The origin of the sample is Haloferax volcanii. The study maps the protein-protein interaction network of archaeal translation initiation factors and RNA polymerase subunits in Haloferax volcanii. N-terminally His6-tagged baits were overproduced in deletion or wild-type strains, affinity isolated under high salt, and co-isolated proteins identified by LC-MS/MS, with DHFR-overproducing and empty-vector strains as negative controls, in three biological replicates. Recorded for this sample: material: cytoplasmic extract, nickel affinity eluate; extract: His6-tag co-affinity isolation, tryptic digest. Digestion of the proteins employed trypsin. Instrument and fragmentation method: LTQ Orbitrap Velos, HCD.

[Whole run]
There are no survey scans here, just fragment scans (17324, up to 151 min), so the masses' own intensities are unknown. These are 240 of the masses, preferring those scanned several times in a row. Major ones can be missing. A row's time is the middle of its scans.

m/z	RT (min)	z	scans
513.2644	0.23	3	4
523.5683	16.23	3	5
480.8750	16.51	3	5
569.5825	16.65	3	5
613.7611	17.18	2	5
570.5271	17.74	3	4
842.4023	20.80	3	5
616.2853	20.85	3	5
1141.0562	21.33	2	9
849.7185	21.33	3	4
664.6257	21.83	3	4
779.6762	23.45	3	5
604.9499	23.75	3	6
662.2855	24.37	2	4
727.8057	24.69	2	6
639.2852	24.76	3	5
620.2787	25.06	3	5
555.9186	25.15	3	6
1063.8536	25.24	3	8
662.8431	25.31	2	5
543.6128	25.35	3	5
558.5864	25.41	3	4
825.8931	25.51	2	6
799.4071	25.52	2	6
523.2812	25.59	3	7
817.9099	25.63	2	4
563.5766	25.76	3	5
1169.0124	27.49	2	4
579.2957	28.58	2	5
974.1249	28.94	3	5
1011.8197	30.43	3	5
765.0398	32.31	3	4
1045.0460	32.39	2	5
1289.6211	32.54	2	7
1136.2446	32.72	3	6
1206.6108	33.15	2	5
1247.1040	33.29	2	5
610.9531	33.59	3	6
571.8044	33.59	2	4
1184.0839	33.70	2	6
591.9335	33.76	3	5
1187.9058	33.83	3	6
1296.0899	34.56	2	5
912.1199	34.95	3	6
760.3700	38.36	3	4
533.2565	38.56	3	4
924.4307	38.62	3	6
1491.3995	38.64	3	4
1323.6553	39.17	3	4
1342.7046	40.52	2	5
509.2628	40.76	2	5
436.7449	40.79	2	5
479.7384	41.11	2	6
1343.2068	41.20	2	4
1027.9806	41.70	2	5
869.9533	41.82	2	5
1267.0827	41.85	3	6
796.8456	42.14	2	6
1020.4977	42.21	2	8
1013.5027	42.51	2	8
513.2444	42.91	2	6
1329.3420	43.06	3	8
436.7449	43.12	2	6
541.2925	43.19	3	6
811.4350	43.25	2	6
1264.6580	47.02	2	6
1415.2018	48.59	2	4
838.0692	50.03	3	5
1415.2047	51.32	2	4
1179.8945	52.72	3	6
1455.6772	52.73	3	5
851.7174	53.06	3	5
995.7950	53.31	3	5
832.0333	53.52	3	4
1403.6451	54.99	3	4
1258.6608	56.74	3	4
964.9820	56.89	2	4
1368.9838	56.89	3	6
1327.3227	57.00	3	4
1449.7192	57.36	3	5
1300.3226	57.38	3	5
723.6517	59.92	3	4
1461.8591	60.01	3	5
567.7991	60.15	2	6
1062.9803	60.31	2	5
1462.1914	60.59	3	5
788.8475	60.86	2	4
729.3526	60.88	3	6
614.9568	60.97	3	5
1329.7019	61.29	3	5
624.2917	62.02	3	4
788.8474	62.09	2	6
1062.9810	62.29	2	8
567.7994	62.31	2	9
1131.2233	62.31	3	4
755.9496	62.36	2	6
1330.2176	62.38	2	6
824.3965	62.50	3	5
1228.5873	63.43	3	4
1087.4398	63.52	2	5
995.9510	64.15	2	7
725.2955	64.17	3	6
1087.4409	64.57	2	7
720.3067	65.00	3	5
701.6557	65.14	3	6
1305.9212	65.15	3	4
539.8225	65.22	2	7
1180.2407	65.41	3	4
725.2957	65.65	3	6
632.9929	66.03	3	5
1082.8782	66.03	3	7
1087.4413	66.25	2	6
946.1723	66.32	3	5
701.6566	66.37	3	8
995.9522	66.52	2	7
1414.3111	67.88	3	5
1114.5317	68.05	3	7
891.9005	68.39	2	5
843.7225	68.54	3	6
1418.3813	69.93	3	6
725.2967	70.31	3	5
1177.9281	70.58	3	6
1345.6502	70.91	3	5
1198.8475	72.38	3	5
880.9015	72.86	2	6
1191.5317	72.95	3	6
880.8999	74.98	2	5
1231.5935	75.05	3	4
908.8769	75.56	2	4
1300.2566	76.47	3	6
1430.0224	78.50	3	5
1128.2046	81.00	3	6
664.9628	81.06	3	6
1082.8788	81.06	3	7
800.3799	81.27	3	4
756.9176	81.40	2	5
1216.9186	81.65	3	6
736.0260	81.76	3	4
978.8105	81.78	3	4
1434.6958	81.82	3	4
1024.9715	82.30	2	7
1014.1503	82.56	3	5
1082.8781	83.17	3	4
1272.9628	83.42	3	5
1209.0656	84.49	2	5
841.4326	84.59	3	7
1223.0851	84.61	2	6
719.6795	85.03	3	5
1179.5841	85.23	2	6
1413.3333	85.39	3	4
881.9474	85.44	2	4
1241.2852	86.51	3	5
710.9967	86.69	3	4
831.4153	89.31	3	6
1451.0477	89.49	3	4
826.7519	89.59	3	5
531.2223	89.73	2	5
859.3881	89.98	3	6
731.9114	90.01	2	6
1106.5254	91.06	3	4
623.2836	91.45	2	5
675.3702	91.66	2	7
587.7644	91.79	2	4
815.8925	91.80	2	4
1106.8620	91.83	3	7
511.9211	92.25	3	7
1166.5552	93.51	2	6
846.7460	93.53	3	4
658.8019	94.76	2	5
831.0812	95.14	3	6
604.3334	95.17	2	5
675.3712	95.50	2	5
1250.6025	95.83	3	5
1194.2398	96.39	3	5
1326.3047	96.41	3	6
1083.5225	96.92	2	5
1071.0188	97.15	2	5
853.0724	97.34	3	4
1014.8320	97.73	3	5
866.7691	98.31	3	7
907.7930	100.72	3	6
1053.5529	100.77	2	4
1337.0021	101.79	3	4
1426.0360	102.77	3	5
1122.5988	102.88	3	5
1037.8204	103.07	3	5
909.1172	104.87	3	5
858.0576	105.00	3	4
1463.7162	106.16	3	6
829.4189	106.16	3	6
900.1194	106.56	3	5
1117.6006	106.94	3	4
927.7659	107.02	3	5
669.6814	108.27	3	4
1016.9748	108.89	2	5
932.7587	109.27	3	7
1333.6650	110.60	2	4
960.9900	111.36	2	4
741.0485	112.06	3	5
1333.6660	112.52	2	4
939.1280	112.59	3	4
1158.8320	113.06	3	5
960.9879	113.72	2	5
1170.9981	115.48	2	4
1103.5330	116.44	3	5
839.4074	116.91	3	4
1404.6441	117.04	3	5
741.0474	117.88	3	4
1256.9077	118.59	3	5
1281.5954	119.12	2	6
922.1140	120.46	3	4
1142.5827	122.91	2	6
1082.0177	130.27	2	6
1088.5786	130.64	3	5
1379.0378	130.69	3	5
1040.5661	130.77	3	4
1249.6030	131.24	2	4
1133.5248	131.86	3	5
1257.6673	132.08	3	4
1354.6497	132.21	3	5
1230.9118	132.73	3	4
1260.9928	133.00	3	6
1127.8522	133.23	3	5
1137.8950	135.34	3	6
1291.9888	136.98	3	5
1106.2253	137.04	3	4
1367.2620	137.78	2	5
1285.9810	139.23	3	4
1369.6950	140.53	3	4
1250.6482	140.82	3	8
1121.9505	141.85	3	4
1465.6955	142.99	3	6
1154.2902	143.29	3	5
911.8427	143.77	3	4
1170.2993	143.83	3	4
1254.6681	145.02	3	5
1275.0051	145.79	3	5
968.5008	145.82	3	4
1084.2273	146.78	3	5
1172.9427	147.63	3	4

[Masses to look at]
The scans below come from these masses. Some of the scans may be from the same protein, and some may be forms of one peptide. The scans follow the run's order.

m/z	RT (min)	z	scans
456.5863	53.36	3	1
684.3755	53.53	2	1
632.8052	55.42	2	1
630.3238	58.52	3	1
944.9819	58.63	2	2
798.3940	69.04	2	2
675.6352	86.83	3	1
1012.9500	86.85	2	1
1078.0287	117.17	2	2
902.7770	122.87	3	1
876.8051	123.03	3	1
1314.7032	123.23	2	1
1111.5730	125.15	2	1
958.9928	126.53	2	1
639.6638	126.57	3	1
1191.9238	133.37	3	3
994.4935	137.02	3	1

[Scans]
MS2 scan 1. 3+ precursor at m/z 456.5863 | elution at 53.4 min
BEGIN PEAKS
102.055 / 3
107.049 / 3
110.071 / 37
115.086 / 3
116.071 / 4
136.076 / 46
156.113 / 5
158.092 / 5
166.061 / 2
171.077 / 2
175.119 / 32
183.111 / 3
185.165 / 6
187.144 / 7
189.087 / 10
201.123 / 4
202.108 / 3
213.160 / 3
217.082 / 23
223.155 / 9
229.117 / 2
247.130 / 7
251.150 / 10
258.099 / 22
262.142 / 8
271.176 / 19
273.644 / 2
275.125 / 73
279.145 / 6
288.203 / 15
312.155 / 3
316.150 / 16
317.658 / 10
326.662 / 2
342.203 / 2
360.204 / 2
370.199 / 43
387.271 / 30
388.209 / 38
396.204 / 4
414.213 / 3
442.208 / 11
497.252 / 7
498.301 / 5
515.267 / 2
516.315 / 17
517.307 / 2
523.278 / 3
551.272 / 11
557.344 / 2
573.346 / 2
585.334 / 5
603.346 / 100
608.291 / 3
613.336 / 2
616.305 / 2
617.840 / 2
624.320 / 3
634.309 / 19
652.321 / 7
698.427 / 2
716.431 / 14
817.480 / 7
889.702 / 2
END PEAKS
Candidates:
1. HHIYTISEVIR (confidence 99%)
Fragment ions:
BEGIN PEAKS
102.055 / 3 "imm(E)"
107.049 / 3 "unknown"
110.071 / 37 "imm(H)"
115.086 / 3 "unknown"
116.071 / 4 "unknown"
136.076 / 46 "imm(Y)"
156.113 / 5 "unknown"
158.092 / 5 "y1-NH3"
166.061 / 2 "unknown"
171.077 / 2 "unknown"
175.119 / 32 "y1"
183.111 / 3 "int. IS-H2O"
185.165 / 6 "int. VI-CO"
187.144 / 7 "unknown"
189.087 / 10 "int. SE-CO"
201.123 / 4 "int. IS"
202.108 / 3 "unknown"
213.160 / 3 "int. VI"
217.082 / 23 "int. SE"
223.155 / 9 "int. HI-CO"
229.117 / 2 "int. EV"
247.130 / 7 "a2"
251.150 / 10 "int. HI"
258.099 / 22 "unknown"
262.142 / 8 "unknown"
271.176 / 19 "y2-NH3"
273.644 / 2 "unknown"
275.125 / 73 "b2"
279.145 / 6 "unknown"
288.203 / 15 "y2"
312.155 / 3 "unknown"
316.150 / 16 "int. SEV"
317.658 / 10 "b5-H2O++"
326.662 / 2 "b5++"
342.203 / 2 "int. EVI"
360.204 / 2 "unknown"
370.199 / 43 "b3-H2O"
387.271 / 30 "y3"
388.209 / 38 "b3"
396.204 / 4 "unknown"
414.213 / 3 "int. HIY"
442.208 / 11 "unknown"
497.252 / 7 "unknown"
498.301 / 5 "y4-H2O"
515.267 / 2 "unknown"
516.315 / 17 "y4"
517.307 / 2 "unknown"
523.278 / 3 "a4"
551.272 / 11 "b4"
557.344 / 2 "unknown"
573.346 / 2 "unknown"
585.334 / 5 "y5-H2O"
603.346 / 100 "y5"
608.291 / 3 "unknown"
613.336 / 2 "unknown"
616.305 / 2 "unknown"
617.840 / 2 "unknown"
624.320 / 3 "unknown"
634.309 / 19 "b5-H2O"
652.321 / 7 "b5"
698.427 / 2 "unknown"
716.431 / 14 "y6"
817.480 / 7 "y7"
889.702 / 2 "unknown"
END PEAKS

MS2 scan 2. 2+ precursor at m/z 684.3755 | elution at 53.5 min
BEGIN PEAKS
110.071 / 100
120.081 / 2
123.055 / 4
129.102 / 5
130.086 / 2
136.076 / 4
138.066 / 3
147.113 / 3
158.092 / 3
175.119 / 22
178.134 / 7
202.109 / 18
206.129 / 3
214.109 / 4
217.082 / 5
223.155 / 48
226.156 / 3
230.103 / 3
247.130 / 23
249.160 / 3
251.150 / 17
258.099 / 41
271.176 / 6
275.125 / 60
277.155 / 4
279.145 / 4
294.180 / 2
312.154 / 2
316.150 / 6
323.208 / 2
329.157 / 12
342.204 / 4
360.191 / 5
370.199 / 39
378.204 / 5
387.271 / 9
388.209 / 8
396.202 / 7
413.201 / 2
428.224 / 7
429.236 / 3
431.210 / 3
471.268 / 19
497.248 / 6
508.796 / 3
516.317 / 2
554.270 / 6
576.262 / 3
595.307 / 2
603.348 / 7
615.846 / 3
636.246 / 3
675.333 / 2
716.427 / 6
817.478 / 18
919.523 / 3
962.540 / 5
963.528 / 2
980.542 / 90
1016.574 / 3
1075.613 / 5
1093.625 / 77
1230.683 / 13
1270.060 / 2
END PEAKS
Same neutral mass as scan 1, in a different charge state and at about the same time. The peaks in common include that scan's b2, b3, y1, y3, y4, y5, y6 and y7.
Candidates:
1. HHIYTISEVIR (confidence 99%)
Fragment ions:
BEGIN PEAKS
110.071 / 100 "imm(H)"
120.081 / 2 "unknown"
123.055 / 4 "unknown"
129.102 / 5 "unknown"
130.086 / 2 "unknown"
136.076 / 4 "imm(Y)"
138.066 / 3 "unknown"
147.113 / 3 "unknown"
158.092 / 3 "y1-NH3"
175.119 / 22 "y1"
178.134 / 7 "unknown"
202.109 / 18 "unknown"
206.129 / 3 "unknown"
214.109 / 4 "unknown"
217.082 / 5 "int. SE"
223.155 / 48 "int. HI-CO"
226.156 / 3 "unknown"
230.103 / 3 "unknown"
247.130 / 23 "a2"
249.160 / 3 "int. IY-CO"
251.150 / 17 "int. HI"
258.099 / 41 "unknown"
271.176 / 6 "y2-NH3"
275.125 / 60 "b2"
277.155 / 4 "int. IY"
279.145 / 4 "unknown"
294.180 / 2 "unknown"
312.154 / 2 "unknown"
316.150 / 6 "int. SEV"
323.208 / 2 "unknown"
329.157 / 12 "unknown"
342.204 / 4 "int. EVI"
360.191 / 5 "int. IYT-H2O"
370.199 / 39 "b3-H2O"
378.204 / 5 "int. IYT"
387.271 / 9 "y3"
388.209 / 8 "b3"
396.202 / 7 "unknown"
413.201 / 2 "unknown"
428.224 / 7 "unknown"
429.236 / 3 "int. ISEV"
431.210 / 3 "int. TISE"
471.268 / 19 "unknown"
497.248 / 6 "unknown"
508.796 / 3 "unknown"
516.317 / 2 "y4"
554.270 / 6 "unknown"
576.262 / 3 "unknown"
595.307 / 2 "unknown"
603.348 / 7 "y5"
615.846 / 3 "y10++"
636.246 / 3 "unknown"
675.333 / 2 "unknown"
716.427 / 6 "y6"
817.478 / 18 "y7"
919.523 / 3 "unknown"
962.540 / 5 "unknown"
963.528 / 2 "unknown"
980.542 / 90 "y8"
1016.574 / 3 "unknown"
1075.613 / 5 "y9-H2O"
1093.625 / 77 "y9"
1230.683 / 13 "y10"
1270.060 / 2 "unknown"
END PEAKS

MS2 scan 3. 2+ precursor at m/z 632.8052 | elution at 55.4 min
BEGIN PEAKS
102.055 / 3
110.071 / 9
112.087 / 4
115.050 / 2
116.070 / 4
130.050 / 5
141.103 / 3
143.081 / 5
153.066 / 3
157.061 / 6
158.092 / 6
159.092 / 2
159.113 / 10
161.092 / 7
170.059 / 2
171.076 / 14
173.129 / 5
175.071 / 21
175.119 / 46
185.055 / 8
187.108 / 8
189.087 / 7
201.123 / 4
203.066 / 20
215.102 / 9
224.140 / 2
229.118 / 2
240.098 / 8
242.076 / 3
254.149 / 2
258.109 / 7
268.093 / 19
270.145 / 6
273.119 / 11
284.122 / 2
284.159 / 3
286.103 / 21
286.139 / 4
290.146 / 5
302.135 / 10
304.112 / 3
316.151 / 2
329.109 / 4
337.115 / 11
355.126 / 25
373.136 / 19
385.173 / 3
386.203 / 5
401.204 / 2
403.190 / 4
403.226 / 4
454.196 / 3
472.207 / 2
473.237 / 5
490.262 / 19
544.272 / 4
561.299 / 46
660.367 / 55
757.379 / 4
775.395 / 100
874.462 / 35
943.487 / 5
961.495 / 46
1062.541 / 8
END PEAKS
Candidates:
1. DSTSVDVASLDR (confidence 99%)
Fragment ions:
BEGIN PEAKS
102.055 / 3 "unknown"
110.071 / 9 "unknown"
112.087 / 4 "imm(R-NH3)"
115.050 / 2 "unknown"
116.070 / 4 "unknown"
130.050 / 5 "unknown"
141.103 / 3 "unknown"
143.081 / 5 "unknown"
153.066 / 3 "unknown"
157.061 / 6 "unknown"
158.092 / 6 "y1-NH3"
159.092 / 2 "unknown"
159.113 / 10 "int. SV-CO"
161.092 / 7 "int. ST-CO"
170.059 / 2 "unknown"
171.076 / 14 "int. ST-H2O"
173.129 / 5 "int. SL-CO"
175.071 / 21 "a2"
175.119 / 46 "y1"
185.055 / 8 "b2-H2O"
187.108 / 8 "int. SV"
189.087 / 7 "int. ST"
201.123 / 4 "int. SL"
203.066 / 20 "b2"
215.102 / 9 "int. VD"
224.140 / 2 "unknown"
229.118 / 2 "int. LD"
240.098 / 8 "unknown"
242.076 / 3 "unknown"
254.149 / 2 "unknown"
258.109 / 7 "unknown"
268.093 / 19 "unknown"
270.145 / 6 "unknown"
273.119 / 11 "y2-NH3"
284.122 / 2 "int. SVD-H2O"
284.159 / 3 "unknown"
286.103 / 21 "b3-H2O"
286.139 / 4 "int. DVA"
290.146 / 5 "y2"
302.135 / 10 "int. SVD"
304.112 / 3 "b3"
316.151 / 2 "int. SLD"
329.109 / 4 "unknown"
337.115 / 11 "unknown"
355.126 / 25 "unknown"
373.136 / 19 "b4-H2O"
385.173 / 3 "unknown"
386.203 / 5 "y3-NH3"
401.204 / 2 "int. SVDV"
403.190 / 4 "unknown"
403.226 / 4 "y3"
454.196 / 3 "unknown"
472.207 / 2 "b5-H2O"
473.237 / 5 "y4-NH3"
490.262 / 19 "y4"
544.272 / 4 "y5-NH3"
561.299 / 46 "y5"
660.367 / 55 "y6"
757.379 / 4 "y7-H2O"
775.395 / 100 "y7"
874.462 / 35 "y8"
943.487 / 5 "y9-H2O"
961.495 / 46 "y9"
1062.541 / 8 "y10"
END PEAKS

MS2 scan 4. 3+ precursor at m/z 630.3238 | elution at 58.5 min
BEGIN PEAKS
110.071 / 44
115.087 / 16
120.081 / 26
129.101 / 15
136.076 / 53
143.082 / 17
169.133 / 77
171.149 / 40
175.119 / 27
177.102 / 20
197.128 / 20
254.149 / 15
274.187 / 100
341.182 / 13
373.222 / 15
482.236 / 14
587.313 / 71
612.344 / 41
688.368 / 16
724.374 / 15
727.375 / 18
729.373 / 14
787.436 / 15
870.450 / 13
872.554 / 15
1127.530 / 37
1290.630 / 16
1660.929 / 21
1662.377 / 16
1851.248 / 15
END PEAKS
Candidates:
1. VVPVGFYSTTNHPTDVR (confidence 90%)
Fragment ions:
BEGIN PEAKS
110.071 / 44 "imm(H)"
115.087 / 16 "unknown"
120.081 / 26 "imm(F)"
129.101 / 15 "unknown"
136.076 / 53 "imm(Y)"
143.082 / 17 "unknown"
169.133 / 77 "int. VP-CO"
171.149 / 40 "a2"
175.119 / 27 "y1"
177.102 / 20 "unknown"
197.128 / 20 "int. VP"
254.149 / 15 "int. PVG"
274.187 / 100 "y2"
341.182 / 13 "unknown"
373.222 / 15 "unknown"
482.236 / 14 "unknown"
587.313 / 71 "y5"
612.344 / 41 "unknown"
688.368 / 16 "unknown"
724.374 / 15 "y6"
727.375 / 18 "unknown"
729.373 / 14 "unknown"
787.436 / 15 "unknown"
870.450 / 13 "unknown"
872.554 / 15 "unknown"
1127.530 / 37 "unknown"
1290.630 / 16 "unknown"
1660.929 / 21 "unknown"
1662.377 / 16 "unknown"
1851.248 / 15 "unknown"
END PEAKS

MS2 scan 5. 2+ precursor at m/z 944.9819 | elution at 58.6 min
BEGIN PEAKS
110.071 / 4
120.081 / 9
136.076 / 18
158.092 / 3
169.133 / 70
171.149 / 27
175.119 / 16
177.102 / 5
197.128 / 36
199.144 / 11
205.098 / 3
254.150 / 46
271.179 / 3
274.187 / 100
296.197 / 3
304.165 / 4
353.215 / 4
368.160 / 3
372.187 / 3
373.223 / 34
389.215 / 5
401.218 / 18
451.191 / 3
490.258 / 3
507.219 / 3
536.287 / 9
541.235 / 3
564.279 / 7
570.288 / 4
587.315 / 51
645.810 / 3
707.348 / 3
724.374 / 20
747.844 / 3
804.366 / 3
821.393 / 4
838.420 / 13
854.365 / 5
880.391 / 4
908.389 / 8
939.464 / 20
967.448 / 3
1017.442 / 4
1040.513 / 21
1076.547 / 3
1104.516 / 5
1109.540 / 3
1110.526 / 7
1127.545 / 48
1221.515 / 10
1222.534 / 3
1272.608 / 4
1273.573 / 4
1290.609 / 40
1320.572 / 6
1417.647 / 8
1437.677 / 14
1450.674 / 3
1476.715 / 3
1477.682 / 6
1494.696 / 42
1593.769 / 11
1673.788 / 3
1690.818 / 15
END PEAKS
Same neutral mass as scan 4, in a different charge state and at about the same time. Recurring here: scan 4's y1, y2, y5 and y6.
Candidates:
1. VVPVGFYSTTNHPTDVR (confidence 99%)
Fragment ions:
BEGIN PEAKS
110.071 / 4 "imm(H)"
120.081 / 9 "imm(F)"
136.076 / 18 "imm(Y)"
158.092 / 3 "y1-NH3"
169.133 / 70 "int. VP-CO"
171.149 / 27 "a2"
175.119 / 16 "y1"
177.102 / 5 "int. GF-CO"
197.128 / 36 "int. VP"
199.144 / 11 "b2"
205.098 / 3 "int. GF"
254.150 / 46 "int. PVG"
271.179 / 3 "unknown"
274.187 / 100 "y2"
296.197 / 3 "b3"
304.165 / 4 "int. VGF"
353.215 / 4 "unknown"
368.160 / 3 "int. GFY"
372.187 / 3 "y3-NH3"
373.223 / 34 "unknown"
389.215 / 5 "y3"
401.218 / 18 "int. PVGF"
451.191 / 3 "int. HPTD"
490.258 / 3 "y4"
507.219 / 3 "unknown"
536.287 / 9 "unknown"
541.235 / 3 "unknown"
564.279 / 7 "y10++"
570.288 / 4 "y5-NH3"
587.315 / 51 "y5"
645.810 / 3 "y11++"
707.348 / 3 "y6-NH3"
724.374 / 20 "y6"
747.844 / 3 "unknown"
804.366 / 3 "unknown"
821.393 / 4 "y7-NH3"
838.420 / 13 "y7"
854.365 / 5 "unknown"
880.391 / 4 "unknown"
908.389 / 8 "unknown"
939.464 / 20 "y8"
967.448 / 3 "unknown"
1017.442 / 4 "unknown"
1040.513 / 21 "y9"
1076.547 / 3 "unknown"
1104.516 / 5 "unknown"
1109.540 / 3 "y10-H2O"
1110.526 / 7 "y10-NH3"
1127.545 / 48 "y10"
1221.515 / 10 "unknown"
1222.534 / 3 "unknown"
1272.608 / 4 "y11-H2O"
1273.573 / 4 "y11-NH3"
1290.609 / 40 "y11"
1320.572 / 6 "unknown"
1417.647 / 8 "unknown"
1437.677 / 14 "y12"
1450.674 / 3 "unknown"
1476.715 / 3 "unknown"
1477.682 / 6 "y13-NH3"
1494.696 / 42 "y13"
1593.769 / 11 "y14"
1673.788 / 3 "y15-NH3"
1690.818 / 15 "y15"
END PEAKS

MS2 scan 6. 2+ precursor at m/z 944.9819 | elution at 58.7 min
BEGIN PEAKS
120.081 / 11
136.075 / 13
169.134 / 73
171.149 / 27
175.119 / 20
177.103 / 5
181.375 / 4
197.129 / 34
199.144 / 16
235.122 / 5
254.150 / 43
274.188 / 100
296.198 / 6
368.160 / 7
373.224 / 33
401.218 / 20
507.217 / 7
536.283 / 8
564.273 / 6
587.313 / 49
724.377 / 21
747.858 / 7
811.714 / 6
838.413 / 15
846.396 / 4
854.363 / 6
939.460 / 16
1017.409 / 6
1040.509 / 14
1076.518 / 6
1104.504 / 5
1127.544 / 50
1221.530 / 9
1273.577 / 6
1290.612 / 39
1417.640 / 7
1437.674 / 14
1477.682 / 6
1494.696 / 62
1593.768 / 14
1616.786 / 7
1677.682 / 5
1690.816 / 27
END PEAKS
Same precursor as scan 5 and at about the same time. The peaks in common include that scan's y9, y10, y10++, y11, y12, y13, y14 and y15.
Candidates:
1. VVPVGFYSTTNHPTDVR (confidence 99%)
Fragment ions:
BEGIN PEAKS
120.081 / 11 "imm(F)"
136.075 / 13 "imm(Y)"
169.134 / 73 "int. VP-CO"
171.149 / 27 "a2"
175.119 / 20 "y1"
177.103 / 5 "unknown"
181.375 / 4 "unknown"
197.129 / 34 "int. VP"
199.144 / 16 "b2"
235.122 / 5 "unknown"
254.150 / 43 "int. PVG"
274.188 / 100 "y2"
296.198 / 6 "b3"
368.160 / 7 "int. GFY"
373.224 / 33 "unknown"
401.218 / 20 "int. PVGF"
507.217 / 7 "unknown"
536.283 / 8 "unknown"
564.273 / 6 "y10++"
587.313 / 49 "y5"
724.377 / 21 "y6"
747.858 / 7 "y13++"
811.714 / 6 "unknown"
838.413 / 15 "y7"
846.396 / 4 "unknown"
854.363 / 6 "unknown"
939.460 / 16 "y8"
1017.409 / 6 "unknown"
1040.509 / 14 "y9"
1076.518 / 6 "unknown"
1104.504 / 5 "unknown"
1127.544 / 50 "y10"
1221.530 / 9 "unknown"
1273.577 / 6 "y11-NH3"
1290.612 / 39 "y11"
1417.640 / 7 "unknown"
1437.674 / 14 "y12"
1477.682 / 6 "y13-NH3"
1494.696 / 62 "y13"
1593.768 / 14 "y14"
1616.786 / 7 "unknown"
1677.682 / 5 "unknown"
1690.816 / 27 "y15"
END PEAKS

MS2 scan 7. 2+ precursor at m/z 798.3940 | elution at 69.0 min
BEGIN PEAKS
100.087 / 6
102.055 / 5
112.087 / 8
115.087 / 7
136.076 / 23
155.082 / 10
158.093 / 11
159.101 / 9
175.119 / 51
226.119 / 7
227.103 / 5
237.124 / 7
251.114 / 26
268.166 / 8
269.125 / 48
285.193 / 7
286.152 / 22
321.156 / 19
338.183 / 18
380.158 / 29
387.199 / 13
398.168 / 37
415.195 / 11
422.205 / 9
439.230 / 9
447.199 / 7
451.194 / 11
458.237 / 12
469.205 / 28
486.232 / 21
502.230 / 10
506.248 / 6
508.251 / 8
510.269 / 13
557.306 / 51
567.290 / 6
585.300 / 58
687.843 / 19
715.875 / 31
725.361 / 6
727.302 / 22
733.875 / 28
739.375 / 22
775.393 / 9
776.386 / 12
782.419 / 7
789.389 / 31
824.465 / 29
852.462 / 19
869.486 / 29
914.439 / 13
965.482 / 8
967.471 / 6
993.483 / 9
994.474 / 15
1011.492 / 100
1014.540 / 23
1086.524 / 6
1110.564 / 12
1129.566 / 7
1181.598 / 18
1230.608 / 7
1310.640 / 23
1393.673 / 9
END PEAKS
Candidates: none found

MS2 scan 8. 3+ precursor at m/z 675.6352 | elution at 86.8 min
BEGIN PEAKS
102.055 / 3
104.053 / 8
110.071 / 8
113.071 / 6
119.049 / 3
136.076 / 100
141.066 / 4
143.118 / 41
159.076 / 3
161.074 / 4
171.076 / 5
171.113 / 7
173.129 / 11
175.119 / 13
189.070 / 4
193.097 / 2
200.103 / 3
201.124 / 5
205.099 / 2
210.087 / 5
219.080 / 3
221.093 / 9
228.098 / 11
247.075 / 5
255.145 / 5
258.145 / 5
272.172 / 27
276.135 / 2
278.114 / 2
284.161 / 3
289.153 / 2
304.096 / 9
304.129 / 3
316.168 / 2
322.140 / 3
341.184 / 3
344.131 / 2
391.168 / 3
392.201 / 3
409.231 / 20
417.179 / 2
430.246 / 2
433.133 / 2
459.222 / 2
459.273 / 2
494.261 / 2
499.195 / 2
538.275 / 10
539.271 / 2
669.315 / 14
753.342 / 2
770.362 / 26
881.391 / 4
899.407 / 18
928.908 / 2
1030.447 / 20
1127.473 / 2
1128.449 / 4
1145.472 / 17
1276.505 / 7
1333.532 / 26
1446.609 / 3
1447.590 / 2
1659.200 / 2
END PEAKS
Candidates:
1. GLYGTSLGMDMETMEHPR (confidence 99%)
Fragment ions:
BEGIN PEAKS
102.055 / 3 "imm(E)"
104.053 / 8 "imm(M)"
110.071 / 8 "imm(H)"
113.071 / 6 "unknown"
119.049 / 3 "unknown"
136.076 / 100 "imm(Y)"
141.066 / 4 "int. GT-H2O"
143.118 / 41 "a2"
159.076 / 3 "int. GT"
161.074 / 4 "int. GM-CO"
171.076 / 5 "unknown"
171.113 / 7 "b2"
173.129 / 11 "int. SL-CO"
175.119 / 13 "y1"
189.070 / 4 "int. GM"
193.097 / 2 "int. YG-CO"
200.103 / 3 "unknown"
201.124 / 5 "int. SL"
205.099 / 2 "unknown"
210.087 / 5 "unknown"
219.080 / 3 "int. MD-CO"
221.093 / 9 "int. YG"
228.098 / 11 "unknown"
247.075 / 5 "int. MD"
255.145 / 5 "y2-NH3"
258.145 / 5 "int. SLG"
272.172 / 27 "y2"
276.135 / 2 "unknown"
278.114 / 2 "unknown"
284.161 / 3 "unknown"
289.153 / 2 "unknown"
304.096 / 9 "int. GMD"
304.129 / 3 "int. YGT-H2O"
316.168 / 2 "b3-H2O"
322.140 / 3 "int. YGT"
341.184 / 3 "unknown"
344.131 / 2 "unknown"
391.168 / 3 "unknown"
392.201 / 3 "y3-NH3"
409.231 / 20 "y3"
417.179 / 2 "int. LGMD"
430.246 / 2 "unknown"
433.133 / 2 "unknown"
459.222 / 2 "unknown"
459.273 / 2 "unknown"
494.261 / 2 "unknown"
499.195 / 2 "int. TMEH"
538.275 / 10 "y4"
539.271 / 2 "unknown"
669.315 / 14 "y5"
753.342 / 2 "y6-NH3"
770.362 / 26 "y6"
881.391 / 4 "y7-H2O"
899.407 / 18 "y7"
928.908 / 2 "unknown"
1030.447 / 20 "y8"
1127.473 / 2 "unknown"
1128.449 / 4 "y9-NH3"
1145.472 / 17 "y9"
1276.505 / 7 "y10"
1333.532 / 26 "y11"
1446.609 / 3 "y12"
1447.590 / 2 "unknown"
1659.200 / 2 "unknown"
END PEAKS

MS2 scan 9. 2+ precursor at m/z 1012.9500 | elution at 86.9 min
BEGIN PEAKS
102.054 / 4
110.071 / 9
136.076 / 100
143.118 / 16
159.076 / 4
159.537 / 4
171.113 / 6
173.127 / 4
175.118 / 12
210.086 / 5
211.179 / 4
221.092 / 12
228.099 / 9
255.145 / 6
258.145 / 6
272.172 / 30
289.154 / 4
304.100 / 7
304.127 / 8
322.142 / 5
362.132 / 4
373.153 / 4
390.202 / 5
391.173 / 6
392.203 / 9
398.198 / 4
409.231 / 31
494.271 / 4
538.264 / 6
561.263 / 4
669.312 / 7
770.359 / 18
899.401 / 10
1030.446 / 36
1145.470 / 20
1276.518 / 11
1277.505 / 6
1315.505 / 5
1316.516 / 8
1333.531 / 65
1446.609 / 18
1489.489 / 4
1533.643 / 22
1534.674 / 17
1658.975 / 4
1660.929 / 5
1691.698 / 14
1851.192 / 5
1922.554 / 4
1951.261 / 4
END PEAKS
Same neutral mass as scan 8, at another charge and at about the same time. Recurring here: scan 8's y5, y6, y7, y8, y9, y10, y11 and y12.
Candidates:
1. GLYGTSLGMDMETMEHPR (confidence 99%)
Fragment ions:
BEGIN PEAKS
102.054 / 4 "imm(E)"
110.071 / 9 "imm(H)"
136.076 / 100 "imm(Y)"
143.118 / 16 "a2"
159.076 / 4 "int. GT"
159.537 / 4 "unknown"
171.113 / 6 "b2"
173.127 / 4 "unknown"
175.118 / 12 "y1"
210.086 / 5 "unknown"
211.179 / 4 "unknown"
221.092 / 12 "int. YG"
228.099 / 9 "unknown"
255.145 / 6 "y2-NH3"
258.145 / 6 "int. SLG"
272.172 / 30 "y2"
289.154 / 4 "unknown"
304.100 / 7 "unknown"
304.127 / 8 "unknown"
322.142 / 5 "unknown"
362.132 / 4 "unknown"
373.153 / 4 "unknown"
390.202 / 5 "unknown"
391.173 / 6 "unknown"
392.203 / 9 "y3-NH3"
398.198 / 4 "unknown"
409.231 / 31 "y3"
494.271 / 4 "unknown"
538.264 / 6 "y4"
561.263 / 4 "b6-H2O"
669.312 / 7 "y5"
770.359 / 18 "y6"
899.401 / 10 "y7"
1030.446 / 36 "y8"
1145.470 / 20 "y9"
1276.518 / 11 "y10"
1277.505 / 6 "unknown"
1315.505 / 5 "y11-H2O"
1316.516 / 8 "y11-NH3"
1333.531 / 65 "y11"
1446.609 / 18 "y12"
1489.489 / 4 "unknown"
1533.643 / 22 "y13"
1534.674 / 17 "unknown"
1658.975 / 4 "unknown"
1660.929 / 5 "unknown"
1691.698 / 14 "y15"
1851.192 / 5 "unknown"
1922.554 / 4 "unknown"
1951.261 / 4 "unknown"
END PEAKS

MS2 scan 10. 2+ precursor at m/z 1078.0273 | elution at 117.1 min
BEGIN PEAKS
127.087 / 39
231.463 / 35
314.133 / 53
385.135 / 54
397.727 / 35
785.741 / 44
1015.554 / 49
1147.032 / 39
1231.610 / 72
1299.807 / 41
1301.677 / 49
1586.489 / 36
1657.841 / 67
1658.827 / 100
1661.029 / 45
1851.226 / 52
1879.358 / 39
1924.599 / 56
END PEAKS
Candidates:
1. DDGPLPDTITDTIEAQNAIR (confidence 60%)
Fragment ions:
BEGIN PEAKS
127.087 / 39 "unknown"
231.463 / 35 "unknown"
314.133 / 53 "int. PDT"
385.135 / 54 "b4"
397.727 / 35 "unknown"
785.741 / 44 "unknown"
1015.554 / 49 "y9"
1147.032 / 39 "unknown"
1231.610 / 72 "y11"
1299.807 / 41 "unknown"
1301.677 / 49 "unknown"
1586.489 / 36 "unknown"
1657.841 / 67 "y15"
1658.827 / 100 "unknown"
1661.029 / 45 "unknown"
1851.226 / 52 "unknown"
1879.358 / 39 "unknown"
1924.599 / 56 "unknown"
END PEAKS

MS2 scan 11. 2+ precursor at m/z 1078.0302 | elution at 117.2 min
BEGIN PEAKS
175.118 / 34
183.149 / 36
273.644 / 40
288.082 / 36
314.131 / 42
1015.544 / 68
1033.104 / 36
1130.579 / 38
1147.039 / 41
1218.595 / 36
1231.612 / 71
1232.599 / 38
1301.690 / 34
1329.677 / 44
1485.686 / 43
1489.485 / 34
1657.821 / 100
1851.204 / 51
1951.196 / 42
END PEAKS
Candidates:
1. DDGPLPDTITDTIEAQNAIR (confidence 90%)
Fragment ions:
BEGIN PEAKS
175.118 / 34 "y1"
183.149 / 36 "unknown"
273.644 / 40 "unknown"
288.082 / 36 "b3"
314.131 / 42 "int. PDT"
1015.544 / 68 "y9"
1033.104 / 36 "unknown"
1130.579 / 38 "y10"
1147.039 / 41 "unknown"
1218.595 / 36 "unknown"
1231.612 / 71 "y11"
1232.599 / 38 "unknown"
1301.690 / 34 "unknown"
1329.677 / 44 "unknown"
1485.686 / 43 "unknown"
1489.485 / 34 "unknown"
1657.821 / 100 "y15"
1851.204 / 51 "unknown"
1951.196 / 42 "unknown"
END PEAKS

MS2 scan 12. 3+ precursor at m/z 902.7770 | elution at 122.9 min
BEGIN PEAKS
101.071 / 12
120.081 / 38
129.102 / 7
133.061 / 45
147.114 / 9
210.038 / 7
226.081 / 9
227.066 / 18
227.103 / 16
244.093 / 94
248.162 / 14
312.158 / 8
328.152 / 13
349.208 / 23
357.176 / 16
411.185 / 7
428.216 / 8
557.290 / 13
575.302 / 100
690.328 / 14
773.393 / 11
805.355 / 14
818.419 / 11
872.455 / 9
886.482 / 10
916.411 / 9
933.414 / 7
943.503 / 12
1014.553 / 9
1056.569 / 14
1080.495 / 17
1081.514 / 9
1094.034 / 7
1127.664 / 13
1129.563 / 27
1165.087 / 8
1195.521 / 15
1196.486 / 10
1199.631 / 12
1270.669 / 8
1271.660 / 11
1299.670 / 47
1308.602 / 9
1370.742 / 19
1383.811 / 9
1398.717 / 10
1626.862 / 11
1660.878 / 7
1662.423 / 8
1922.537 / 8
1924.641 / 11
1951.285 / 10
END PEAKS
Candidates:
1. DQLASFRPVDLGVLDFQDDPETTK (confidence 99%)
Fragment ions:
BEGIN PEAKS
101.071 / 12 "imm(Q)"
120.081 / 38 "imm(F)"
129.102 / 7 "y1-H2O"
133.061 / 45 "unknown"
147.114 / 9 "y1"
210.038 / 7 "unknown"
226.081 / 9 "b2-H2O"
227.066 / 18 "b2-NH3"
227.103 / 16 "int. PE"
244.093 / 94 "b2"
248.162 / 14 "y2"
312.158 / 8 "int. PVD"
328.152 / 13 "int. PET"
349.208 / 23 "y3"
357.176 / 16 "b3"
411.185 / 7 "b4-NH3"
428.216 / 8 "b4"
557.290 / 13 "y5-H2O"
575.302 / 100 "y5"
690.328 / 14 "y6"
773.393 / 11 "unknown"
805.355 / 14 "y7"
818.419 / 11 "b7"
872.455 / 9 "unknown"
886.482 / 10 "unknown"
916.411 / 9 "unknown"
933.414 / 7 "y8"
943.503 / 12 "unknown"
1014.553 / 9 "b9"
1056.569 / 14 "unknown"
1080.495 / 17 "y9"
1081.514 / 9 "unknown"
1094.034 / 7 "unknown"
1127.664 / 13 "unknown"
1129.563 / 27 "b10"
1165.087 / 8 "unknown"
1195.521 / 15 "y10"
1196.486 / 10 "unknown"
1199.631 / 12 "unknown"
1270.669 / 8 "unknown"
1271.660 / 11 "unknown"
1299.670 / 47 "b12"
1308.602 / 9 "y11"
1370.742 / 19 "a13"
1383.811 / 9 "unknown"
1398.717 / 10 "b13"
1626.862 / 11 "b15"
1660.878 / 7 "unknown"
1662.423 / 8 "unknown"
1922.537 / 8 "unknown"
1924.641 / 11 "unknown"
1951.285 / 10 "unknown"
END PEAKS

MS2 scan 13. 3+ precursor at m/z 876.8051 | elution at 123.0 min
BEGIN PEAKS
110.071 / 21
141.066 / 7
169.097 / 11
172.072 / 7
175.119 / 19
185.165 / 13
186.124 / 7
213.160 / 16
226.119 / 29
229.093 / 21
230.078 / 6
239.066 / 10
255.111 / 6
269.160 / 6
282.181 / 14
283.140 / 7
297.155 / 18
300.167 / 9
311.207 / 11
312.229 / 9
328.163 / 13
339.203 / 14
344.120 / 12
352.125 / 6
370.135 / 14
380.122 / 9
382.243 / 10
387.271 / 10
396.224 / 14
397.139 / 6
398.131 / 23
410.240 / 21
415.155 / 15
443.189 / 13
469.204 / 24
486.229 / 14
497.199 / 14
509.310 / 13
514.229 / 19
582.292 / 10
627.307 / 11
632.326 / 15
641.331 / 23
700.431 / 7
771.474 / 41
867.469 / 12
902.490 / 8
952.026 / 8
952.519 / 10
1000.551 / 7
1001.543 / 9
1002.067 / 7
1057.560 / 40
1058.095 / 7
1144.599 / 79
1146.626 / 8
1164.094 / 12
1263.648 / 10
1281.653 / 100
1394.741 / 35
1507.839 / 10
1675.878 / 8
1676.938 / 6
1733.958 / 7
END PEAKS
Candidates:
1. ADGGNVLVVAGPALIHSGGGDALAELVR (confidence 99%)
Fragment ions:
BEGIN PEAKS
110.071 / 21 "imm(H)"
141.066 / 7 "unknown"
169.097 / 11 "int. PA"
172.072 / 7 "int. GN"
175.119 / 19 "y1"
185.165 / 13 "int. VL-CO"
186.124 / 7 "unknown"
213.160 / 16 "int. VL"
226.119 / 29 "int. AGP"
229.093 / 21 "int. GGN"
230.078 / 6 "int. DGG"
239.066 / 10 "unknown"
255.111 / 6 "unknown"
269.160 / 6 "unknown"
282.181 / 14 "int. PAL"
283.140 / 7 "unknown"
297.155 / 18 "int. AGPA"
300.167 / 9 "unknown"
311.207 / 11 "unknown"
312.229 / 9 "int. VLV"
328.163 / 13 "int. GGNV"
339.203 / 14 "int. GPAL"
344.120 / 12 "int. DGGN"
352.125 / 6 "unknown"
370.135 / 14 "unknown"
380.122 / 9 "unknown"
382.243 / 10 "unknown"
387.271 / 10 "y3"
396.224 / 14 "unknown"
397.139 / 6 "b5-H2O"
398.131 / 23 "b5-NH3"
410.240 / 21 "unknown"
415.155 / 15 "b5"
443.189 / 13 "unknown"
469.204 / 24 "unknown"
486.229 / 14 "a6"
497.199 / 14 "b6-NH3"
509.310 / 13 "unknown"
514.229 / 19 "b6"
582.292 / 10 "unknown"
627.307 / 11 "b7"
632.326 / 15 "y13-H2O++"
641.331 / 23 "y13++"
700.431 / 7 "y6"
771.474 / 41 "y7"
867.469 / 12 "unknown"
902.490 / 8 "y19++"
952.026 / 8 "y20++"
952.519 / 10 "unknown"
1000.551 / 7 "y10"
1001.543 / 9 "y21++"
1002.067 / 7 "unknown"
1057.560 / 40 "y11"
1058.095 / 7 "y22++"
1144.599 / 79 "y12"
1146.626 / 8 "unknown"
1164.094 / 12 "unknown"
1263.648 / 10 "y13-H2O"
1281.653 / 100 "y13"
1394.741 / 35 "y14"
1507.839 / 10 "y15"
1675.878 / 8 "unknown"
1676.938 / 6 "unknown"
1733.958 / 7 "unknown"
END PEAKS

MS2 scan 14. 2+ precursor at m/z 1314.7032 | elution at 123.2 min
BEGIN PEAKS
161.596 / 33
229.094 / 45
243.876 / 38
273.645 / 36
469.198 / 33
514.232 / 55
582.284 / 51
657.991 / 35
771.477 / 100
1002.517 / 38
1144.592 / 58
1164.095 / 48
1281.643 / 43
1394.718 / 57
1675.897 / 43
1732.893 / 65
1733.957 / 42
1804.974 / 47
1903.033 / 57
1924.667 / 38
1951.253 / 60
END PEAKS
Same neutral mass as scan 13, in a different charge state and at about the same time. Recurring here: scan 13's b6, y7, y12, y13 and y14.
Candidates:
1. ADGGNVLVVAGPALIHSGGGDALAELVR (confidence 90%)
Fragment ions:
BEGIN PEAKS
161.596 / 33 "unknown"
229.094 / 45 "int. GGN"
243.876 / 38 "unknown"
273.645 / 36 "unknown"
469.198 / 33 "unknown"
514.232 / 55 "b6"
582.284 / 51 "unknown"
657.991 / 35 "unknown"
771.477 / 100 "y7"
1002.517 / 38 "unknown"
1144.592 / 58 "y12"
1164.095 / 48 "unknown"
1281.643 / 43 "y13"
1394.718 / 57 "y14"
1675.897 / 43 "y17"
1732.893 / 65 "unknown"
1733.957 / 42 "unknown"
1804.974 / 47 "unknown"
1903.033 / 57 "y20"
1924.667 / 38 "unknown"
1951.253 / 60 "unknown"
END PEAKS

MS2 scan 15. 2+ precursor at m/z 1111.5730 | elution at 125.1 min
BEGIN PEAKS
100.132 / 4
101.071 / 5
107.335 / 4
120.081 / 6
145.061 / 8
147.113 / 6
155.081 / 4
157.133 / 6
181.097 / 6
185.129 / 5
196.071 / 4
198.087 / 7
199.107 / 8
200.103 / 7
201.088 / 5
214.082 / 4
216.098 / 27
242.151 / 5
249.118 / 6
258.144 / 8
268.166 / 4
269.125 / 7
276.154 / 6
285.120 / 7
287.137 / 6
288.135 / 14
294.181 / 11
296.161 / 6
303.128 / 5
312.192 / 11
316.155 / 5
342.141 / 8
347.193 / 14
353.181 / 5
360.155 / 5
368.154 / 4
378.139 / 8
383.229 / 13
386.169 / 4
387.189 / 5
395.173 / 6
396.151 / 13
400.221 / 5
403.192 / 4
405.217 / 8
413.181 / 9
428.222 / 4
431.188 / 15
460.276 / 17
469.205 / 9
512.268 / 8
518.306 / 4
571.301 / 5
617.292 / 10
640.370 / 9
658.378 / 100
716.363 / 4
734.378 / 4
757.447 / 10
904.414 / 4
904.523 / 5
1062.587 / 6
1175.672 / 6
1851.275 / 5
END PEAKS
Candidates:
1. GSSQAIGMVTDIGTFVPTLAEK (confidence 99%)
Fragment ions:
BEGIN PEAKS
100.132 / 4 "unknown"
101.071 / 5 "imm(Q)"
107.335 / 4 "unknown"
120.081 / 6 "imm(F)"
145.061 / 8 "b2"
147.113 / 6 "y1"
155.081 / 4 "unknown"
157.133 / 6 "int. AI-CO"
181.097 / 6 "int. PT-H2O"
185.129 / 5 "int. AI"
196.071 / 4 "unknown"
198.087 / 7 "int. SQ-H2O"
199.107 / 8 "int. PT"
200.103 / 7 "int. QA"
201.088 / 5 "int. AE"
214.082 / 4 "b3-H2O"
216.098 / 27 "int. SQ"
242.151 / 5 "int. AIG"
249.118 / 6 "unknown"
258.144 / 8 "y2-H2O"
268.166 / 4 "unknown"
269.125 / 7 "int. SQA-H2O"
276.154 / 6 "y2"
285.120 / 7 "int. SSQ-H2O"
287.137 / 6 "int. SQA"
288.135 / 14 "unknown"
294.181 / 11 "int. PTL-H2O"
296.161 / 6 "unknown"
303.128 / 5 "int. SSQ"
312.192 / 11 "int. PTL"
316.155 / 5 "unknown"
342.141 / 8 "b4-H2O"
347.193 / 14 "y3"
353.181 / 5 "unknown"
360.155 / 5 "b4"
368.154 / 4 "unknown"
378.139 / 8 "unknown"
383.229 / 13 "int. PTLA"
386.169 / 4 "unknown"
387.189 / 5 "int. TDIG"
395.173 / 6 "unknown"
396.151 / 13 "unknown"
400.221 / 5 "int. SQAI"
403.192 / 4 "a5"
405.217 / 8 "int. GTFV"
413.181 / 9 "b5-H2O"
428.222 / 4 "unknown"
431.188 / 15 "b5"
460.276 / 17 "y4"
469.205 / 9 "unknown"
512.268 / 8 "unknown"
518.306 / 4 "unknown"
571.301 / 5 "unknown"
617.292 / 10 "unknown"
640.370 / 9 "y6-H2O"
658.378 / 100 "y6"
716.363 / 4 "unknown"
734.378 / 4 "unknown"
757.447 / 10 "y7"
904.414 / 4 "unknown"
904.523 / 5 "y8"
1062.587 / 6 "y10"
1175.672 / 6 "y11"
1851.275 / 5 "unknown"
END PEAKS

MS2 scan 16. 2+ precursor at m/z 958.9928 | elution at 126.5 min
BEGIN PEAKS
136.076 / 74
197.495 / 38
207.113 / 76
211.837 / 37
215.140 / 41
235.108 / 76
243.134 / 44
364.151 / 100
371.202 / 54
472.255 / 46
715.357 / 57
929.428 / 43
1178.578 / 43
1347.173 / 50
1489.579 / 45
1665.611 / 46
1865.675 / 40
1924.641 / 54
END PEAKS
Candidates:
1. YAELLADLAELGWTHSK (confidence 90%)
Fragment ions:
BEGIN PEAKS
136.076 / 74 "imm(Y)"
197.495 / 38 "unknown"
207.113 / 76 "a2"
211.837 / 37 "unknown"
215.140 / 41 "int. EL-CO"
235.108 / 76 "b2"
243.134 / 44 "int. EL"
364.151 / 100 "b3"
371.202 / 54 "y3"
472.255 / 46 "y4"
715.357 / 57 "y6"
929.428 / 43 "unknown"
1178.578 / 43 "unknown"
1347.173 / 50 "unknown"
1489.579 / 45 "unknown"
1665.611 / 46 "unknown"
1865.675 / 40 "unknown"
1924.641 / 54 "unknown"
END PEAKS

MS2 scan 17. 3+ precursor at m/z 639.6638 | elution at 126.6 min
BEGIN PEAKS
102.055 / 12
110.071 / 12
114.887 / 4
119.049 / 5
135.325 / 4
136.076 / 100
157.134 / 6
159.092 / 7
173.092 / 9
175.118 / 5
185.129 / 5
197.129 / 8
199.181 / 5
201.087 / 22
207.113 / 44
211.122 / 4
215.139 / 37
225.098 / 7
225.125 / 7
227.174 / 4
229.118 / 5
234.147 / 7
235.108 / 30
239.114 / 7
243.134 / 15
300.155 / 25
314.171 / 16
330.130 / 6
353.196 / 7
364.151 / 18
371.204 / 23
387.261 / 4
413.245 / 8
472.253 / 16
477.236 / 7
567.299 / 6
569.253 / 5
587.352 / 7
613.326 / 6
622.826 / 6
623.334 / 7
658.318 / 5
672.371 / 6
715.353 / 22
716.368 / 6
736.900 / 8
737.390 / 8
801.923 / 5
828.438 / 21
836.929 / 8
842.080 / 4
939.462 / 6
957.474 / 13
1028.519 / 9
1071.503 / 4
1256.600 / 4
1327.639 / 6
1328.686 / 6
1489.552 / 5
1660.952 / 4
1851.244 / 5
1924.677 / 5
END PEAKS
Same neutral mass as scan 16, in a different charge state and at about the same time. The peaks in common include scan 16's b2, b3, y3, y4 and y6.
Candidates:
1. YAELLADLAELGWTHSK (confidence 99%)
Fragment ions:
BEGIN PEAKS
102.055 / 12 "imm(E)"
110.071 / 12 "imm(H)"
114.887 / 4 "unknown"
119.049 / 5 "unknown"
135.325 / 4 "unknown"
136.076 / 100 "imm(Y)"
157.134 / 6 "int. LA-CO"
159.092 / 7 "imm(W)"
173.092 / 9 "int. AE-CO"
175.118 / 5 "unknown"
185.129 / 5 "int. LA"
197.129 / 8 "unknown"
199.181 / 5 "int. LL-CO"
201.087 / 22 "int. AE"
207.113 / 44 "a2"
211.122 / 4 "unknown"
215.139 / 37 "int. EL-CO"
225.098 / 7 "int. HS"
225.125 / 7 "int. EL-H2O"
227.174 / 4 "int. LL"
229.118 / 5 "int. DL"
234.147 / 7 "y2"
235.108 / 30 "b2"
239.114 / 7 "int. TH"
243.134 / 15 "int. EL"
300.155 / 25 "int. LAD"
314.171 / 16 "int. AEL"
330.130 / 6 "unknown"
353.196 / 7 "y3-H2O"
364.151 / 18 "b3"
371.204 / 23 "y3"
387.261 / 4 "unknown"
413.245 / 8 "unknown"
472.253 / 16 "y4"
477.236 / 7 "b4"
567.299 / 6 "unknown"
569.253 / 5 "unknown"
587.352 / 7 "unknown"
613.326 / 6 "unknown"
622.826 / 6 "unknown"
623.334 / 7 "unknown"
658.318 / 5 "unknown"
672.371 / 6 "unknown"
715.353 / 22 "y6"
716.368 / 6 "unknown"
736.900 / 8 "unknown"
737.390 / 8 "unknown"
801.923 / 5 "unknown"
828.438 / 21 "y7"
836.929 / 8 "unknown"
842.080 / 4 "unknown"
939.462 / 6 "y8-H2O"
957.474 / 13 "y8"
1028.519 / 9 "y9"
1071.503 / 4 "unknown"
1256.600 / 4 "unknown"
1327.639 / 6 "unknown"
1328.686 / 6 "unknown"
1489.552 / 5 "unknown"
1660.952 / 4 "unknown"
1851.244 / 5 "unknown"
1924.677 / 5 "unknown"
END PEAKS

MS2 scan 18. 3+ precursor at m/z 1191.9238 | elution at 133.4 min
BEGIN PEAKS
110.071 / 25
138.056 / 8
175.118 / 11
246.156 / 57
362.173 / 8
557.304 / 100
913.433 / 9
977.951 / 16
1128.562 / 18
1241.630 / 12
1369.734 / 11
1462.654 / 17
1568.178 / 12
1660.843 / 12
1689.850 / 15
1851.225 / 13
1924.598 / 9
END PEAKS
Candidates:
1. MSVSADDRETLQEILHELHQIGANLTDPVDAR (confidence 90%)
Fragment ions:
BEGIN PEAKS
110.071 / 25 "imm(H)"
138.056 / 8 "unknown"
175.118 / 11 "y1"
246.156 / 57 "y2"
362.173 / 8 "unknown"
557.304 / 100 "y5"
913.433 / 9 "b16++"
977.951 / 16 "b17++"
1128.562 / 18 "y11"
1241.630 / 12 "y12"
1369.734 / 11 "y13"
1462.654 / 17 "b13"
1568.178 / 12 "unknown"
1660.843 / 12 "unknown"
1689.850 / 15 "unknown"
1851.225 / 13 "unknown"
1924.598 / 9 "unknown"
END PEAKS

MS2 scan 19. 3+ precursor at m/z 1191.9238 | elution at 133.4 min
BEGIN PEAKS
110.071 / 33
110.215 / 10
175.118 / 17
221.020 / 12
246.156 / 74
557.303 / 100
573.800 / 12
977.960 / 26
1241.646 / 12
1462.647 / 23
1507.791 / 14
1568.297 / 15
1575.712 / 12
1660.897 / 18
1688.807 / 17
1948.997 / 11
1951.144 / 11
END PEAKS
Same precursor as scan 18 and at about the same time. Shared peaks include scan 18's b13, b17++, y1, y2, y5 and y12.
Candidates:
1. MSVSADDRETLQEILHELHQIGANLTDPVDAR (confidence 90%)
Fragment ions:
BEGIN PEAKS
110.071 / 33 "imm(H)"
110.215 / 10 "unknown"
175.118 / 17 "y1"
221.020 / 12 "unknown"
246.156 / 74 "y2"
557.303 / 100 "y5"
573.800 / 12 "unknown"
977.960 / 26 "b17++"
1241.646 / 12 "y12"
1462.647 / 23 "b13"
1507.791 / 14 "unknown"
1568.297 / 15 "unknown"
1575.712 / 12 "unknown"
1660.897 / 18 "unknown"
1688.807 / 17 "b15"
1948.997 / 11 "unknown"
1951.144 / 11 "unknown"
END PEAKS

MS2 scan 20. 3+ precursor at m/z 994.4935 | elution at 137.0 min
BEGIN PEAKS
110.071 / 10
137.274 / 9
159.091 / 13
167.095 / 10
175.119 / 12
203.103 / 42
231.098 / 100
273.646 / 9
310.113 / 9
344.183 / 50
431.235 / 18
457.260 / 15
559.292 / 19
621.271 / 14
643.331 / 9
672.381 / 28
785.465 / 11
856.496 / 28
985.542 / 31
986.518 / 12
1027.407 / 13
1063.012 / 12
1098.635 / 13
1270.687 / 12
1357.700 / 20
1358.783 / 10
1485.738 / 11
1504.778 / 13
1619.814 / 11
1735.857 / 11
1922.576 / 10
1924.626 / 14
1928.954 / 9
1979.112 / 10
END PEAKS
Candidates:
1. TEILWVDPVGHDDFSGDIEALLQNAAR (confidence 99%)
Fragment ions:
BEGIN PEAKS
110.071 / 10 "imm(H)"
137.274 / 9 "unknown"
159.091 / 13 "imm(W)"
167.095 / 10 "unknown"
175.119 / 12 "y1"
203.103 / 42 "a2"
231.098 / 100 "b2"
273.646 / 9 "unknown"
310.113 / 9 "int. GHD"
344.183 / 50 "b3"
431.235 / 18 "y4"
457.260 / 15 "b4"
559.292 / 19 "y5"
621.271 / 14 "unknown"
643.331 / 9 "unknown"
672.381 / 28 "y6"
785.465 / 11 "y7"
856.496 / 28 "y8"
985.542 / 31 "y9"
986.518 / 12 "unknown"
1027.407 / 13 "unknown"
1063.012 / 12 "y20++"
1098.635 / 13 "y10"
1270.687 / 12 "y12"
1357.700 / 20 "y13"
1358.783 / 10 "unknown"
1485.738 / 11 "unknown"
1504.778 / 13 "y14"
1619.814 / 11 "y15"
1735.857 / 11 "unknown"
1922.576 / 10 "unknown"
1924.626 / 14 "unknown"
1928.954 / 9 "unknown"
1979.112 / 10 "unknown"
END PEAKS

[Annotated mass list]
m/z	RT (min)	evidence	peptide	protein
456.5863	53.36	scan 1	HHIYTISEVIR	Ornithine cyclodeaminase (A0A8T5BWY1)
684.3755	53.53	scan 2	HHIYTISEVIR	Ornithine cyclodeaminase (A0A8T5BWY1)
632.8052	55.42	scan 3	DSTSVDVASLDR	Hydantoin racemase (A0A8T5C597)
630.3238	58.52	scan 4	VVPVGFYSTTNHPTDVR	Ornithine cyclodeaminase (A0A8T5BWY1)
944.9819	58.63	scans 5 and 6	VVPVGFYSTTNHPTDVR	Ornithine cyclodeaminase (A0A8T5BWY1)
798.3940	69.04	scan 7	unlabelled	-
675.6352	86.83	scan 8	GLYGTSLGMDMETMEHPR	Ornithine cyclodeaminase (A0A8T5BWY1)
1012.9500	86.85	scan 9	GLYGTSLGMDMETMEHPR	Ornithine cyclodeaminase (A0A8T5BWY1)
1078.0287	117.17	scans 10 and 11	DDGPLPDTITDTIEAQNAIR	Ornithine cyclodeaminase (A0A8T5BWY1)
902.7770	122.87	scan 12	DQLASFRPVDLGVLDFQDDPETTK	Hydantoin racemase (A0A8T5C597)
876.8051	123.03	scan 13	ADGGNVLVVAGPALIHSGGGDALAELVR	Ornithine cyclodeaminase (A0A8T5BWY1)
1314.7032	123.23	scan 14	ADGGNVLVVAGPALIHSGGGDALAELVR	Ornithine cyclodeaminase (A0A8T5BWY1)
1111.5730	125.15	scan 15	GSSQAIGMVTDIGTFVPTLAEK	Ornithine cyclodeaminase (A0A8T5BWY1)
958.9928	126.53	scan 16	YAELLADLAELGWTHSK	Hydantoin racemase (A0A8T5C597)
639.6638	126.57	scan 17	YAELLADLAELGWTHSK	Hydantoin racemase (A0A8T5C597)
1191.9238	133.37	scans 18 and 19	MSVSADDRETLQEILHELHQIGANLTDPVDAR	Ornithine cyclodeaminase (A0A8T5BWY1)
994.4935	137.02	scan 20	TEILWVDPVGHDDFSGDIEALLQNAAR	Hydantoin racemase (A0A8T5C597)

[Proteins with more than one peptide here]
- Scans 1, 2, 4, 5, 6, 8, 9, 11, 13, 14, 15, 18 and 19: 7 peptides of Ornithine cyclodeaminase (JK351_03835, A0A8T5BWY1). These scans cover residues 52-83, 92-108, 201-228, 249-266, 271-281, 317-336 and 384-405 of its 416 residues. Scan 10 may belong here too.
- Scans 3, 12, 16, 17 and 20: 4 peptides of Hydantoin racemase (JK351_17775, A0A8T5C597). These scans cover residues 2-40, 137-160 and 211-227 of its 260 residues.